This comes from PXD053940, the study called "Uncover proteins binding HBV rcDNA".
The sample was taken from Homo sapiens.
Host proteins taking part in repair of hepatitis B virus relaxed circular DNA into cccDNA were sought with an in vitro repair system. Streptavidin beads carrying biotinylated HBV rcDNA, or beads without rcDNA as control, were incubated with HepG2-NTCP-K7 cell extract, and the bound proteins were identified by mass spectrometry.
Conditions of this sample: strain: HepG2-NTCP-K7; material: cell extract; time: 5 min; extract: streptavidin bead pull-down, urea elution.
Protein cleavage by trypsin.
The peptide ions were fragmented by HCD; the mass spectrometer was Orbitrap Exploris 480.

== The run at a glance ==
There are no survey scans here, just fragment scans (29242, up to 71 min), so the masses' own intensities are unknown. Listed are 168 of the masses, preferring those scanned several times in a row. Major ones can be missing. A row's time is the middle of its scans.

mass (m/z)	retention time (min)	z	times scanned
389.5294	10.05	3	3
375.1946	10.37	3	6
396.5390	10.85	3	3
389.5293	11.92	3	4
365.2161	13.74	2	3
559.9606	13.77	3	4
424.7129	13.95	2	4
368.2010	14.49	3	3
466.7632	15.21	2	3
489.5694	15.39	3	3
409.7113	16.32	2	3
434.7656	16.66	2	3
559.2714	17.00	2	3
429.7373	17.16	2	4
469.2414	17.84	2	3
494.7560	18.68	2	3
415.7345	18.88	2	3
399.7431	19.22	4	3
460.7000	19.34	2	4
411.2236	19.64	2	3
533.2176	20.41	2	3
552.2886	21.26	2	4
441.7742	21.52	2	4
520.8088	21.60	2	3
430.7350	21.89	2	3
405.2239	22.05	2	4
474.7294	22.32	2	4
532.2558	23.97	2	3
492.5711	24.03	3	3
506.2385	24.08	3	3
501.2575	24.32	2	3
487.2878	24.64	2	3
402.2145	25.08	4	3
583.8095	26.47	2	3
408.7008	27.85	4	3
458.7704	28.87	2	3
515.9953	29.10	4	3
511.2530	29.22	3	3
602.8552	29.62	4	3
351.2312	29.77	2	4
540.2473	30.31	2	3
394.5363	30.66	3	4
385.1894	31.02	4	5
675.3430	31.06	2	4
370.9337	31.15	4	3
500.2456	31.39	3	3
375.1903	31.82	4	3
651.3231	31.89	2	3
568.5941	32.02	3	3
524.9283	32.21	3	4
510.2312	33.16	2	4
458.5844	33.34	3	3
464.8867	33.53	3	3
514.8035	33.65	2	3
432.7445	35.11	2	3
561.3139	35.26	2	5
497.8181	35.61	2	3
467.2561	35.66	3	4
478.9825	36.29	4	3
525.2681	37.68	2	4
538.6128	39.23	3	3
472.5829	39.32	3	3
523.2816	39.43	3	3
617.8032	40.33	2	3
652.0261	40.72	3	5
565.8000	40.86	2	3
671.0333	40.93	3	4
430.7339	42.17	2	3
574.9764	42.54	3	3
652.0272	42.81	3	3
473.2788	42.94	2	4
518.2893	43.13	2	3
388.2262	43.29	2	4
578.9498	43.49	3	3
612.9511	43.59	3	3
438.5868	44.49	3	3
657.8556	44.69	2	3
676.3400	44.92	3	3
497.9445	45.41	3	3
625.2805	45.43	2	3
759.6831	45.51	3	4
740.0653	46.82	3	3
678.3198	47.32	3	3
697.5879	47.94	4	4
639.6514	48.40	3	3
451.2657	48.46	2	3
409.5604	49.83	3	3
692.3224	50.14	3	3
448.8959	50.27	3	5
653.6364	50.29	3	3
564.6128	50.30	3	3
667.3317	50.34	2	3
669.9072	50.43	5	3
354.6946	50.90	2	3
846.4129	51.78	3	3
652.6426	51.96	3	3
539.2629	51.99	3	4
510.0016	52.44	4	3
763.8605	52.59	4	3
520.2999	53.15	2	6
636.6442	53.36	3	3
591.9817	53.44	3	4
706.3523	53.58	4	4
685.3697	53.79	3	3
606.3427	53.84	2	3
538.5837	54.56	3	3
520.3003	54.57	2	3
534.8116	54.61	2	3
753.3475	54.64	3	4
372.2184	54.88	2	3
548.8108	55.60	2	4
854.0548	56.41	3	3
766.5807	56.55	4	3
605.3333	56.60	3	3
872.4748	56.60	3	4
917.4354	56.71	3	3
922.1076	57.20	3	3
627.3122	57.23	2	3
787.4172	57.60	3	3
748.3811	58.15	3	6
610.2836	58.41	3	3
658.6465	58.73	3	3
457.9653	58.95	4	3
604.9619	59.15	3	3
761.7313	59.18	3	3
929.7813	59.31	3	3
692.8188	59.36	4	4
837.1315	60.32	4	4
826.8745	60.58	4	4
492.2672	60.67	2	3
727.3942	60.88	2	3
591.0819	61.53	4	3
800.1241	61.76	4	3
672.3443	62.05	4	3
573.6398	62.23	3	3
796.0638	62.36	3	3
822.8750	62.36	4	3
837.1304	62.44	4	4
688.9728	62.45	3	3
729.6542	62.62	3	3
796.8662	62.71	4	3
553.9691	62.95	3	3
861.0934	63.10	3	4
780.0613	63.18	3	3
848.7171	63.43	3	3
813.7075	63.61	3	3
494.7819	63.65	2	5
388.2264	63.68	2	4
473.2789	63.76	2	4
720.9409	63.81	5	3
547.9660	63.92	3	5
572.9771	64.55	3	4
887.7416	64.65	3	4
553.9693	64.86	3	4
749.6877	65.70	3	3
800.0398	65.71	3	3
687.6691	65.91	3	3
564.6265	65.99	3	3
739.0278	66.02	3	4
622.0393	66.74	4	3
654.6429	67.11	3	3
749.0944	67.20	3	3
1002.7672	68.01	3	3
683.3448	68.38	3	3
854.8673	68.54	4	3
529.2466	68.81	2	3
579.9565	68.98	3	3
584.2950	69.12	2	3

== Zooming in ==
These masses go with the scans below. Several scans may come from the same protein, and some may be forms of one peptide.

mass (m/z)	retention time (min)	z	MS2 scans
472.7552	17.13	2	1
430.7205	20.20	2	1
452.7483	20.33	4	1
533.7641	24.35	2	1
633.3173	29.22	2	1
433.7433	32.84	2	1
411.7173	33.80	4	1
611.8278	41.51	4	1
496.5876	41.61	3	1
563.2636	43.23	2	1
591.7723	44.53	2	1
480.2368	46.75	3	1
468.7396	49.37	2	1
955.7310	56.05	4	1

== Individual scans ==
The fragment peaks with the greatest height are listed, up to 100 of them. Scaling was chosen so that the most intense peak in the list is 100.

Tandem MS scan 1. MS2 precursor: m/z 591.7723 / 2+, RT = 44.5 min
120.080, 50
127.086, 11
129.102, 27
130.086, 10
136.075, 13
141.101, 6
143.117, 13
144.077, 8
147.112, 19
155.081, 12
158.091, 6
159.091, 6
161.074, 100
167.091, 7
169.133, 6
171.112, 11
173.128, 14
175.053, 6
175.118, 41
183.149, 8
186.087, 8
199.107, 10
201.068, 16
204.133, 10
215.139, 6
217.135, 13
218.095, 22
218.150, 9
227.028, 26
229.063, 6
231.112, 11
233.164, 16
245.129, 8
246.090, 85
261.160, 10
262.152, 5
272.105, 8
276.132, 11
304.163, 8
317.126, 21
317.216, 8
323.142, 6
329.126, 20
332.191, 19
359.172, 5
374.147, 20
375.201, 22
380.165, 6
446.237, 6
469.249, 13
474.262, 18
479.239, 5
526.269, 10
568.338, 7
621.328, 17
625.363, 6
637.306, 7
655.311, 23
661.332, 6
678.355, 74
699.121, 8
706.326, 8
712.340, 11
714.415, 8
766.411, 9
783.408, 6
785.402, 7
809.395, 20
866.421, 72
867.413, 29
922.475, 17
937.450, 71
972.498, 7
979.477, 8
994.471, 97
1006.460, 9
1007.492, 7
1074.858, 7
Top candidate: [Carbamidomethyl]-MGAGMGFGLER
Assignment confidence: 90%
From: Heterogeneous nuclear ribonucleoprotein M (HNRNPM, P52272)
Assigned peaks:
ion	m/z
F immonium	120.080
internal-GL-CO	143.117
y1-NH3	158.091
a1	161.074
internal-GL	171.112
y1	175.118
internal-GAG	186.087
a2	218.095
b2	246.090
y2	304.163
b3	317.126
b4	374.147
internal-GFGL	375.201
y4	474.262
y5	621.328
y6-NH3	661.332
y6	678.355
y7	809.395
y8	866.421
y9	937.450
y10	994.471

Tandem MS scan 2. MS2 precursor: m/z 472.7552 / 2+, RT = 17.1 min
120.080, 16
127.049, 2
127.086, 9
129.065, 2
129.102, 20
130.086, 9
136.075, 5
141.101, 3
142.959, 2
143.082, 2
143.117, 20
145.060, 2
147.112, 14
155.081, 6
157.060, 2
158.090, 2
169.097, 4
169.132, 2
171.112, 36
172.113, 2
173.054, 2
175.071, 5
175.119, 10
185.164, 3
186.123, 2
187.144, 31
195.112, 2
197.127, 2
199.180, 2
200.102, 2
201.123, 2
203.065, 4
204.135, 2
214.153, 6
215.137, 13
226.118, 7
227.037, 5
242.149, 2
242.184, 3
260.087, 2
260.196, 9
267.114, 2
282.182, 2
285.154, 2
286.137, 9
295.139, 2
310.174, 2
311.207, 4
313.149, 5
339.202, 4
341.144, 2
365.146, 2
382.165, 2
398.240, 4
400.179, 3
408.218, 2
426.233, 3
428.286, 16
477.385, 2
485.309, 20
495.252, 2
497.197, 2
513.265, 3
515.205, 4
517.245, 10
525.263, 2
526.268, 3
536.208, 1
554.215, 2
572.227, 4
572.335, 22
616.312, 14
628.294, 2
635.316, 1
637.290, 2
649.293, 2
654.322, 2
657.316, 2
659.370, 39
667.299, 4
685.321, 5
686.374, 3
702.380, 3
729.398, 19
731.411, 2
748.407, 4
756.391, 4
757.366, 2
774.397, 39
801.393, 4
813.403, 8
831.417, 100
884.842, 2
Top candidate: LGDSSGPALK
Assignment confidence: 99%
From: Septin-9 (SEPTIN9, Q9UHD8)
Assigned peaks:
ion	m/z
internal-SG-H2O	127.049
internal-GP-CO	127.086
y1-H2O	129.102
y1-NH3	130.086
internal-PA-CO	141.101
a2	143.117
internal-SG	145.060
y1	147.112
internal-GP	155.081
internal-SS-H2O	157.060
internal-PA	169.097
b2	171.112
b2 iso1	172.113
internal-GD	173.054
internal-SS	175.071
internal-DS	203.065
internal-GPA	226.118
y2-H2O	242.184
internal-GDS	260.087
y2	260.196
internal-PAL	282.182
b3	286.137
internal-SGPA	313.149
internal-GPAL	339.202
y4	428.286
y5	485.309
y6	572.335
y7	659.370
b8-H2O	667.299
y8-H2O	756.391
y8-NH3	757.366
y8	774.397
y9-H2O	813.403
y9	831.417

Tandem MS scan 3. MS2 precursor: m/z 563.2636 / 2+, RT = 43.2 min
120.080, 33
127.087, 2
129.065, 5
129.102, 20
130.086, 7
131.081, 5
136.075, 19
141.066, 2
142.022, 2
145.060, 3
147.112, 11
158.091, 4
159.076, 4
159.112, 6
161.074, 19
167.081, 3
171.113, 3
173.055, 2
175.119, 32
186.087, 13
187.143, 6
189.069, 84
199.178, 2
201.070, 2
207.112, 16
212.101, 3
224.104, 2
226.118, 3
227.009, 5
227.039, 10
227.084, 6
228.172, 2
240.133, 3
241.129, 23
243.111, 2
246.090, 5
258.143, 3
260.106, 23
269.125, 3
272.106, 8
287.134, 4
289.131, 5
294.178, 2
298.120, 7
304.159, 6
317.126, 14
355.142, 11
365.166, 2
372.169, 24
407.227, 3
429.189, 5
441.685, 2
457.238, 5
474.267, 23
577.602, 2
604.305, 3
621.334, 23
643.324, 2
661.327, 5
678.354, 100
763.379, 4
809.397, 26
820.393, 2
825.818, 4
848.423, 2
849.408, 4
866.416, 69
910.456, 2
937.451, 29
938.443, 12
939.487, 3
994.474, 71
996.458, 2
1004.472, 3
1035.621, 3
Against scan 1, the neutral mass is about 57.02 Da lighter. The peaks in common include scan 1's y2, y4, y5, y6, y7, y8, y9 and y10. Shifted by that mass: scan 1's b2 to 189.069, b3 to 260.106, b4 to 317.126.
Top candidate: MGAGMGFGLER
Assignment confidence: 99%
From: Heterogeneous nuclear ribonucleoprotein M (HNRNPM, P52272)
Assigned peaks:
ion	m/z
F immonium	120.080
internal-GA	129.065
y1-NH3	158.091
a2	161.074
internal-GL	171.113
y1	175.119
internal-GAG	186.087
b2	189.069
internal-GMG	246.090
b3	260.106
y2-NH3	287.134
a4	289.131
y2	304.159
b4	317.126
y4-NH3	457.238
y4	474.267
y5-NH3	604.305
y5	621.334
y6-NH3	661.327
y6	678.354
y7	809.397
y8	866.416
y9	937.451
y10	994.474

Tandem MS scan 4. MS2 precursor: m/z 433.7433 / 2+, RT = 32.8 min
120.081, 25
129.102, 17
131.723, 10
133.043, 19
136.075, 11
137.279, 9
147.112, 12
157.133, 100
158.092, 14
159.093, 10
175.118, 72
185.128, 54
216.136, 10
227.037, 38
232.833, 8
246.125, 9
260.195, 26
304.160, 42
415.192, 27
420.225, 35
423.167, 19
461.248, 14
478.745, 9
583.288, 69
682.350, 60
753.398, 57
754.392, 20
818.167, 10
Top candidate: LAVYC[Carbamidomethyl]LK
Assignment confidence: 99%
From: DNA polymerase delta catalytic subunit (POLD1, P28340)
Assigned peaks:
ion	m/z
y1-H2O	129.102
C(cam) immonium	133.043
Y immonium	136.075
y1	147.112
a2	157.133
b2	185.128
y2	260.195
y3	420.225
internal-VYC[Carbamidomethyl]	423.167
y4	583.288
y5	682.350
y6	753.398

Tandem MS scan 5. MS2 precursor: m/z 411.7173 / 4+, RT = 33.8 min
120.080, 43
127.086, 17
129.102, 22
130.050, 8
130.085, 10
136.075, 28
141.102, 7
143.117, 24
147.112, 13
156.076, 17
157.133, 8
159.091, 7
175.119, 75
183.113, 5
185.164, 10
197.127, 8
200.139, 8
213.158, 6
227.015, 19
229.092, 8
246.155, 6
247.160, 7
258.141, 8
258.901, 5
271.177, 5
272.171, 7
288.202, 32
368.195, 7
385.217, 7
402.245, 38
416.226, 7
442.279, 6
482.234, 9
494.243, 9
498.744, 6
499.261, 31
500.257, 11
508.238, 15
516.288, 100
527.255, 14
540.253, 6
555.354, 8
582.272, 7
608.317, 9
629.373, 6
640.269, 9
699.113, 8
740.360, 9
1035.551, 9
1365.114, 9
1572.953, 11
Top candidate: RRDELSEEINNLR
Assignment confidence: 90%
From: Retrotransposon-derived protein PEG10 (PEG10, Q86TG7)
Assigned peaks:
ion	m/z
y1	175.119
internal-NN	229.092
y2-NH3	271.177
y2	288.202
y3-NH3	385.217
y3	402.245
y4-NH3	499.261
b8++	508.238
y4	516.288
b4-NH3	540.253
y5	629.373
b6-NH3	740.360

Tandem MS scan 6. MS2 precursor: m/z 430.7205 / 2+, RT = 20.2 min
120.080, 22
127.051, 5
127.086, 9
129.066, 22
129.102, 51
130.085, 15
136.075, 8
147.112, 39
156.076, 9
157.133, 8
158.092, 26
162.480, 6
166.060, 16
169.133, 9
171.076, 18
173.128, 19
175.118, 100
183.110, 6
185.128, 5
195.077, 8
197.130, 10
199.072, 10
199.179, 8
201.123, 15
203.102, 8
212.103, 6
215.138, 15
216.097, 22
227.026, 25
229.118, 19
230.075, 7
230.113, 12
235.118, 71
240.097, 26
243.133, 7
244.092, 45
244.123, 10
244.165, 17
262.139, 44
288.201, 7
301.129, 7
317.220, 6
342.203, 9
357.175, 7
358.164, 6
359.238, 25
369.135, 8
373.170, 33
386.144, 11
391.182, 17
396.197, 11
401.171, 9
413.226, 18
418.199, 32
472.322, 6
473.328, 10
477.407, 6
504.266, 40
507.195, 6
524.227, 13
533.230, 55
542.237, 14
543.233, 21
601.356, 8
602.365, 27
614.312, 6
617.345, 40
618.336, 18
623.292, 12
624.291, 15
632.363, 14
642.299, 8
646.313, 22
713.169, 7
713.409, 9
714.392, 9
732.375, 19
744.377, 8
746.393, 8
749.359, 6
Top candidate: [Carbamidomethyl]-ADILEDK
Assignment confidence: 90%
From: Heterogeneous nuclear ribonucleoprotein M (HNRNPM, P52272)
Assigned peaks:
ion	m/z
b1	129.066
y1-H2O	129.102
y1-NH3	130.085
y1	147.112
a2	216.097
b2	244.092
y4-NH3++	244.123
y2	262.139
internal-DIL	342.203
b3	357.175
y3-H2O	373.170
y3	391.182
y4	504.266
y5	617.345
y6	732.375

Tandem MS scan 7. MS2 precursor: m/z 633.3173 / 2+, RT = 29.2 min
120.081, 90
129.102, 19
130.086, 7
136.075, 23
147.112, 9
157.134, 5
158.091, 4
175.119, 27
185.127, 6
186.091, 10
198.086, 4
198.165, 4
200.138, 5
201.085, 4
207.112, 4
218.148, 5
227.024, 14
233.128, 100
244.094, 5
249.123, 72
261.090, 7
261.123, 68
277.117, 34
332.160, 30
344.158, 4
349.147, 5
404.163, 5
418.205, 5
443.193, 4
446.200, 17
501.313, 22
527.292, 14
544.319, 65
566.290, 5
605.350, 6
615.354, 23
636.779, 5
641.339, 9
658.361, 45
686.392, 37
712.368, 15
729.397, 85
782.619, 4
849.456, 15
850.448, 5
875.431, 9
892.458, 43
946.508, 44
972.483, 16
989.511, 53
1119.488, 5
Top candidate: FEPYANPTK[Carbamyl]R
Assignment confidence: 90%
From: Heterogeneous nuclear ribonucleoprotein M (HNRNPM, P52272)
Assigned peaks:
ion	m/z
F immonium	120.081
Y immonium	136.075
y1-NH3	158.091
y1	175.119
internal-PY-CO	233.128
a2	249.123
internal-PY	261.123
b2	277.117
internal-PYA	332.160
internal-YAN	349.147
internal-PYAN	446.200
y4-NH3	527.292
y4	544.319
y5-NH3	641.339
y5	658.361
y6-NH3	712.368
y6	729.397
y7-NH3	875.431
y7	892.458
y8-NH3	972.483
y8	989.511

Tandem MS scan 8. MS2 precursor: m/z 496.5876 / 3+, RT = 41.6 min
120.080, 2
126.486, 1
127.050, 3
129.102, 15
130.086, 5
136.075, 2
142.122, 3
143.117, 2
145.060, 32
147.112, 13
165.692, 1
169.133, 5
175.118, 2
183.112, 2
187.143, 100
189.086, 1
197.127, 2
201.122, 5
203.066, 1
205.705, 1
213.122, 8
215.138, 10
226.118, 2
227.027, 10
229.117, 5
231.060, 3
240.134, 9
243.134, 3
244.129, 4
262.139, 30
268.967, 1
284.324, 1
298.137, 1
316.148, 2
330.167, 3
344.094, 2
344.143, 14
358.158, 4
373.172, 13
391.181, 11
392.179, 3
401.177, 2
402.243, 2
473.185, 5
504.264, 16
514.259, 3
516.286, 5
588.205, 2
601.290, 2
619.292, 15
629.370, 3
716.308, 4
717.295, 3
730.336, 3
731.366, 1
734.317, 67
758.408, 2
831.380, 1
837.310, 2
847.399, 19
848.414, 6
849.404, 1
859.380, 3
Compared with scan 5, this peptide measures about 156.10 Da lighter. Recurring here: that scan's y1, y3, y4 and y5.
Top candidate: RDELSEEINNLR
Assignment confidence: 90%
From: Retrotransposon-derived protein PEG10 (PEG10, Q86TG7)
Assigned peaks:
ion	m/z
y1	175.118
b3	401.177
y3	402.243
b4	514.259
y4	516.286
b5	601.290
y5	629.370
b6	730.336
y6	758.408
a7	831.380
b7	859.380

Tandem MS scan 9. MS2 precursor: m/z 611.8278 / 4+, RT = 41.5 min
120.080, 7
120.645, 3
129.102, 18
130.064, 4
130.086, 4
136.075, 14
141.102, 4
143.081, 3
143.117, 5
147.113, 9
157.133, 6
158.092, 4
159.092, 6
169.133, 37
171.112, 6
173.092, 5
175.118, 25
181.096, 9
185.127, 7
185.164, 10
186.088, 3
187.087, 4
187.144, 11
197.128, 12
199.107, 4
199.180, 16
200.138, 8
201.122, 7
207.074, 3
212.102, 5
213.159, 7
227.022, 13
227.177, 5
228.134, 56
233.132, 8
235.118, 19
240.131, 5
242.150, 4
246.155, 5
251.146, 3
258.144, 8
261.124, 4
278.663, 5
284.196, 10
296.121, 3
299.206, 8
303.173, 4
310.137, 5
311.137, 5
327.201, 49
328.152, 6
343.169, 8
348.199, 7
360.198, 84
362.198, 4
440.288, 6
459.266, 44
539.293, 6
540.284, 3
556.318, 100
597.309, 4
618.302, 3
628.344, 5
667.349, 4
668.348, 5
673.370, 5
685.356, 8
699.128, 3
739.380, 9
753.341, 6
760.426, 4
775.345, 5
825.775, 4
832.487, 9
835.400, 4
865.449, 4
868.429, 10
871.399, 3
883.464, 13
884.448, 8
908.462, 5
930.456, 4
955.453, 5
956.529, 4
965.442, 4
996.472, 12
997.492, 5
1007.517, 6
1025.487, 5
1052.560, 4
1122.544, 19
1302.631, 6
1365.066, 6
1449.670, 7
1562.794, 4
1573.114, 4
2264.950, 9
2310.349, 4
Top candidate: [Carbamyl]-ALVLPHIASHHQVDPTEPVGGAR
Assignment confidence: 90%
From: Retrotransposon-derived protein PEG10 (PEG10, Q86TG7)
Assigned peaks:
ion	m/z
internal-IA-CO	157.133
y1-NH3	158.092
internal-PV-CO	169.133
internal-PT-CO	171.112
y1	175.118
internal-PT-H2O	181.096
internal-IA	185.127
internal-LV-CO	185.164
internal-GGA	186.088
internal-PV	197.128
internal-PT	199.107
a2	200.138
internal-LV	213.159
b2	228.134
internal-PH	235.118
y2	246.155
y6++	278.663
a3	299.206
y3	303.173
b3	327.201
y4-NH3	343.169
internal-LPH	348.199
y4	360.198
b4	440.288
y5	459.266
y6-NH3	539.293
y6	556.318
y7-H2O	667.349
y7	685.356
y9-H2O	865.449
y9	883.464

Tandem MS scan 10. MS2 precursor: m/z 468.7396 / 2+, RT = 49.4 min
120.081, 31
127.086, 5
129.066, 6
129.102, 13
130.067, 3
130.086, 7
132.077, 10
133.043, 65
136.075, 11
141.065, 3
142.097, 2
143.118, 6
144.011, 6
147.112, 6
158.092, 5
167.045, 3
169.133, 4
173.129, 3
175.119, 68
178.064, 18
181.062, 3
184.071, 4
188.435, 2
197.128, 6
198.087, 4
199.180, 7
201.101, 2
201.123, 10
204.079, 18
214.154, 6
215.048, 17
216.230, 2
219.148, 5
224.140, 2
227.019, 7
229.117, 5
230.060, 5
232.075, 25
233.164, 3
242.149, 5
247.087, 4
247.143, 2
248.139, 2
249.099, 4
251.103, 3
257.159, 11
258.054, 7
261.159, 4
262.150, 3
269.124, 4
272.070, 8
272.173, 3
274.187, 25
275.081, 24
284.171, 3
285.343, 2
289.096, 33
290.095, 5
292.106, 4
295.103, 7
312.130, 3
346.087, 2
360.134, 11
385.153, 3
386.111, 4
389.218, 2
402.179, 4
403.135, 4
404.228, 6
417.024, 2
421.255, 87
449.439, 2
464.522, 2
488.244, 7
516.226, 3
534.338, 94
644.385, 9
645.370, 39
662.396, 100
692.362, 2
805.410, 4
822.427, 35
Top candidate: [Carbamyl]-AC[Carbamidomethyl]QIFVR
Assignment confidence: 80%
Could also be: anything else (prob. 20%)
From: Heterogeneous nuclear ribonucleoprotein M (HNRNPM, P52272), if the peptide is right
Assigned peaks:
ion	m/z
F immonium	120.081
C(cam) immonium	133.043
y1-NH3	158.092
y1	175.119
internal-QI-CO	214.154
internal-FV-CO	219.148
internal-IF-CO	233.164
internal-QI	242.149
a2	247.087
internal-FV	247.143
y2-NH3	257.159
internal-IF	261.159
y2	274.187
b2	275.081
internal-C[Carbamidomethyl]Q	289.096
b3-NH3	386.111
internal-QIF	389.218
internal-C[Carbamidomethyl]QI	402.179
b3	403.135
y3-NH3	404.228
y3	421.255
b4	516.226
y4	534.338
y5-NH3	645.370
y5	662.396
y6	822.427

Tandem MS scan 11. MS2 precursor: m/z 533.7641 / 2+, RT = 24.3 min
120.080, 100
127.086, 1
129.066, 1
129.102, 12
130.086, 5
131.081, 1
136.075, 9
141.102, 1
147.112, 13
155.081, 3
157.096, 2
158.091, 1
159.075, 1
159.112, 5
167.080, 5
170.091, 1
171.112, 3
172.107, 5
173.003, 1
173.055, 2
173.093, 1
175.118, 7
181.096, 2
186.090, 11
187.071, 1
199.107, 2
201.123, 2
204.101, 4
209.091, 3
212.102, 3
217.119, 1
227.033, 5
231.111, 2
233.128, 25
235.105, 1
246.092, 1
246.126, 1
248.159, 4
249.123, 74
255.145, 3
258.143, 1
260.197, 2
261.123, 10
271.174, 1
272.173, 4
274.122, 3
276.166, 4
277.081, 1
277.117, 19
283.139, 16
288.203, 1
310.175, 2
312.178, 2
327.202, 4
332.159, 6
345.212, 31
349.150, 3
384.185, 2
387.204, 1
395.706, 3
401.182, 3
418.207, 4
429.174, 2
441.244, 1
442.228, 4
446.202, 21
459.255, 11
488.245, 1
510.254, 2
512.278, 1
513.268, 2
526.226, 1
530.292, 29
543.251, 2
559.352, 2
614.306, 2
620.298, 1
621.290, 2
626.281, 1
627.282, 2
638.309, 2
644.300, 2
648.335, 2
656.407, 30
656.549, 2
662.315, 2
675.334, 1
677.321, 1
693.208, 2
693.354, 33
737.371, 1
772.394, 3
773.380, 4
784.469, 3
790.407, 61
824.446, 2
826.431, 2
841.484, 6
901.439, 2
Compared with scan 7, this peptide measures about 199.11 Da lighter. The peaks in common include that scan's b2. Moved by the same mass: scan 7's y4 to 345.212 (y3 here), y5 to 459.255 (y4 here), y6 to 530.292 (y5 here), y7 to 693.354 (y6 here), y8 to 790.407 (y7 here).
Top candidate: FEPYANPTK
Assignment confidence: 99%
From: Heterogeneous nuclear ribonucleoprotein M (HNRNPM, P52272)
Assigned peaks:
ion	m/z
F immonium	120.080
y1-H2O	129.102
y1-NH3	130.086
Y immonium	136.075
y1	147.112
internal-PT-CO	171.112
internal-PT-H2O	181.096
internal-PT	199.107
internal-NP	212.102
internal-PY-CO	233.128
internal-YA	235.105
y2	248.159
a2	249.123
internal-PY	261.123
b2	277.117
internal-ANP	283.139
y3-H2O	327.202
internal-PYA	332.159
y3	345.212
internal-YAN	349.150
internal-ANPT	384.185
y7++	395.706
y4-H2O	441.244
y4-NH3	442.228
internal-PYAN	446.202
y4	459.255
y5-H2O	512.278
y5-NH3	513.268
y5	530.292
internal-PYANP	543.251
internal-PYANPT	644.300
y6	693.354
y7-H2O	772.394
y7-NH3	773.380
y7	790.407
y8-H2O	901.439

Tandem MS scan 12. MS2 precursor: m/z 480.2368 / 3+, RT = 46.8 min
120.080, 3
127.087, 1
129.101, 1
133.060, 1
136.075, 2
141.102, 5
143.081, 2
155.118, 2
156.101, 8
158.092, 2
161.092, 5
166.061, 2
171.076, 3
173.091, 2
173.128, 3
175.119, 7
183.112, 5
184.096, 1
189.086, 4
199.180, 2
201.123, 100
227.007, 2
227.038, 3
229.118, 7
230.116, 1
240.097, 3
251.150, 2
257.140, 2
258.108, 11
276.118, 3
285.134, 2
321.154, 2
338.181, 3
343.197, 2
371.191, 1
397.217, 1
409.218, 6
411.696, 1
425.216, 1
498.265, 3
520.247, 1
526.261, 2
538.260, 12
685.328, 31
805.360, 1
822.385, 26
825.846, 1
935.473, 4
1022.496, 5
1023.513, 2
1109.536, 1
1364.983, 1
Top candidate: DITSSIHFEAYR
Assignment confidence: 99%
From: Septin-9 (SEPTIN9, Q9UHD8)
Assigned peaks:
ion	m/z
F immonium	120.080
Y immonium	136.075
y1-NH3	158.092
internal-TS-CO	161.092
internal-TS-H2O	171.076
y1	175.119
internal-TS	189.086
a2	201.123
b2	229.118
internal-IH	251.150
internal-HF-CO	257.140
internal-TSS-H2O	258.108
internal-TSS	276.118
internal-HF	285.134
y2-NH3	321.154
y2	338.181
y3	409.218
y6++	411.696
internal-SSIH	425.216
y4-H2O	520.247
y4	538.260
y5	685.328
y6-NH3	805.360
y6	822.385
y7	935.473
y8	1022.496
y9	1109.536

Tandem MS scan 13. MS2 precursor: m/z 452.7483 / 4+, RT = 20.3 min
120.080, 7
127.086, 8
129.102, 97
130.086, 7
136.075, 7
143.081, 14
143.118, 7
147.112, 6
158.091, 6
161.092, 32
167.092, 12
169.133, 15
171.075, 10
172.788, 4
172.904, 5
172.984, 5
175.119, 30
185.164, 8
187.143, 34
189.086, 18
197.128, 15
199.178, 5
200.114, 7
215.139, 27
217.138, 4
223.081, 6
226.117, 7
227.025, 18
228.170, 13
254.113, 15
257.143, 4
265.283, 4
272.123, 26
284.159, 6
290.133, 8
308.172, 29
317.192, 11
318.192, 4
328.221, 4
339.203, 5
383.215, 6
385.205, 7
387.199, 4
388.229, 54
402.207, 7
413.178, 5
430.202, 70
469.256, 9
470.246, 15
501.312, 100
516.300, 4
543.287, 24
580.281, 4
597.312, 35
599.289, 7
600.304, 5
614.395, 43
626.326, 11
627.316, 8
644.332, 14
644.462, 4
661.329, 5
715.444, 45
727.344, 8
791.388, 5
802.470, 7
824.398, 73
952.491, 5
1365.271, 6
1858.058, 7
Top candidate: [Carbamyl]-RTEITIVKPQESAHR
Assignment confidence: 90%
From: Septin-9 (SEPTIN9, Q9UHD8)
Assigned peaks:
ion	m/z
y1-NH3	158.091
y1	175.119
b1	200.114
internal-ITI	328.221
y3	383.215
a3	402.207
b3-NH3	413.178
b3	430.202
y4	470.246
b4	543.287
y5	599.289
b5-H2O	626.326
b5-NH3	627.316
b5	644.332
y6	727.344
y7	824.398
y8	952.491

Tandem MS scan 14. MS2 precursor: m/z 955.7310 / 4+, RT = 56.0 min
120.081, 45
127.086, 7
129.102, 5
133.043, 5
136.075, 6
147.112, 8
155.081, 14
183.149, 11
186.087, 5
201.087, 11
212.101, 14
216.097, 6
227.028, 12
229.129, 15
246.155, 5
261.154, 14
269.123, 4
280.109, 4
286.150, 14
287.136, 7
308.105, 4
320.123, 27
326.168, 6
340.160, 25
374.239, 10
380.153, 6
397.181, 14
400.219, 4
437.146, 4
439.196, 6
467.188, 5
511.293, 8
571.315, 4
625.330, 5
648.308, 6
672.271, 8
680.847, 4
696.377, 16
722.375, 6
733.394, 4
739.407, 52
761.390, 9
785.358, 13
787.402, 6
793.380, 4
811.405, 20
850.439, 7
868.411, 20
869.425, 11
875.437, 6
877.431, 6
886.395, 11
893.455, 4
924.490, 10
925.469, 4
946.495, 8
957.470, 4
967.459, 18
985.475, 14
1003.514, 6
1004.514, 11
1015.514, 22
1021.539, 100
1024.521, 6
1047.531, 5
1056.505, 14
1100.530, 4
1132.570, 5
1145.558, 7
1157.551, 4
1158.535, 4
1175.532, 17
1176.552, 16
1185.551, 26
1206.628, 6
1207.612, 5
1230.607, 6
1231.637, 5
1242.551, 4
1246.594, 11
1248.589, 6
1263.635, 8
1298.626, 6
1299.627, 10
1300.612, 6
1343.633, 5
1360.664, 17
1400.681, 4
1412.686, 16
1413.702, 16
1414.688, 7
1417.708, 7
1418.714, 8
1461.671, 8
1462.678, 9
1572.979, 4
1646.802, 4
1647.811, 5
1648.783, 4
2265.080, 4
Top candidate: GDFFPPERPQQ[Deamidated]LPHGLGGIGMGLGPGGQPIDANHLNK
Assignment confidence: 10%
Could also be: GDFFPPERPQ[Deamidated]QLPHGLGGIGMGLGPGGQPIDANHLNK (prob. 10%); GDFFPPERPQQLPHGLGGIGMGLGPGGQPIDANHLNK at M+1 (prob. 5%); GDFFPPER[Deamidated]PQQLPHGLGGIGMGLGPGGQPIDANHLNK (prob. 5%); anything else (prob. 70%)
From: Heterogeneous nuclear ribonucleoprotein M (HNRNPM, P52272), if the peptide is right
Assigned peaks, assuming the first:
ion	m/z
F immonium	120.081
y1-H2O	129.102
y1	147.112
internal-GPG	212.101
y2	261.154
internal-GPGG	269.123
b3	320.123
internal-PID	326.168
internal-PGGQ	340.160
y3	374.239
a4	439.196
b4	467.188
y4	511.293
y5	625.330
internal-PIDANH	648.308
y13++	680.847
y6	696.377
y7-H2O	793.380
y7	811.405
y8	924.490
b18-H2O++	957.470
y9-H2O	1003.514
y9-NH3	1004.514
y9	1021.539
y10-NH3	1132.570
b22++	1145.558
y11	1206.628
b24++	1230.607
y12-NH3	1246.594
y12	1263.635
b26-H2O++	1298.626
b11	1300.612
y14-NH3	1400.681
b12	1413.702
y14	1417.708
y14 iso1	1418.714
b33-NH3++	1646.802
b14	1647.811

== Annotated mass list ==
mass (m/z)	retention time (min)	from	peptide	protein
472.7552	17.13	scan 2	LGDSSGPALK	SEPTIN9
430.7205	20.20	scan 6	[Carbamidomethyl]-ADILEDK	HNRNPM
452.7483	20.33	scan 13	[Carbamyl]-RTEITIVKPQESAHR	SEPTIN9
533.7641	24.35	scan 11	FEPYANPTK	HNRNPM
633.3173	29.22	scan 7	FEPYANPTK[Carbamyl]R	HNRNPM
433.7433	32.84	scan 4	LAVYC[Carbamidomethyl]LK	POLD1
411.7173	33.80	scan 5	RRDELSEEINNLR	PEG10
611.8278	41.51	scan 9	[Carbamyl]-ALVLPHIASHHQVDPTEPVGGAR	PEG10
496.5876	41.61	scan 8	RDELSEEINNLR	PEG10
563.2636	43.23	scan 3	MGAGMGFGLER	HNRNPM
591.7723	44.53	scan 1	[Carbamidomethyl]-MGAGMGFGLER	HNRNPM
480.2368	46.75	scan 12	DITSSIHFEAYR	SEPTIN9
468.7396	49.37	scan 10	[Carbamyl]-AC[Carbamidomethyl]QIFVR (uncertain)	HNRNPM, if the peptide is right
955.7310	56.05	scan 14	GDFFPPERPQQ[Deamidated]LPHGLGGIGMGLGPGGQPIDANHLNK (only a guess)	HNRNPM, if the peptide is right

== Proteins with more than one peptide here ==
- Scans 1, 3, 6, 7 and 11: 4 peptides of Heterogeneous nuclear ribonucleoprotein M (HNRNPM, P52272). These scans cover residues 61-70, 233-239 and 486-496 of its 730 residues. Scans 10 and 14 may belong here too.
- Scans 2, 12 and 13: 3 peptides of Septin-9 (SEPTIN9, Q9UHD8). These scans cover residues 19-28, 149-163 and 550-561 of its 586 residues.
- Scans 5, 8 and 9: 3 peptides of Retrotransposon-derived protein PEG10 (PEG10, Q86TG7). These scans cover residues 5-17 and 256-278 of its 708 residues.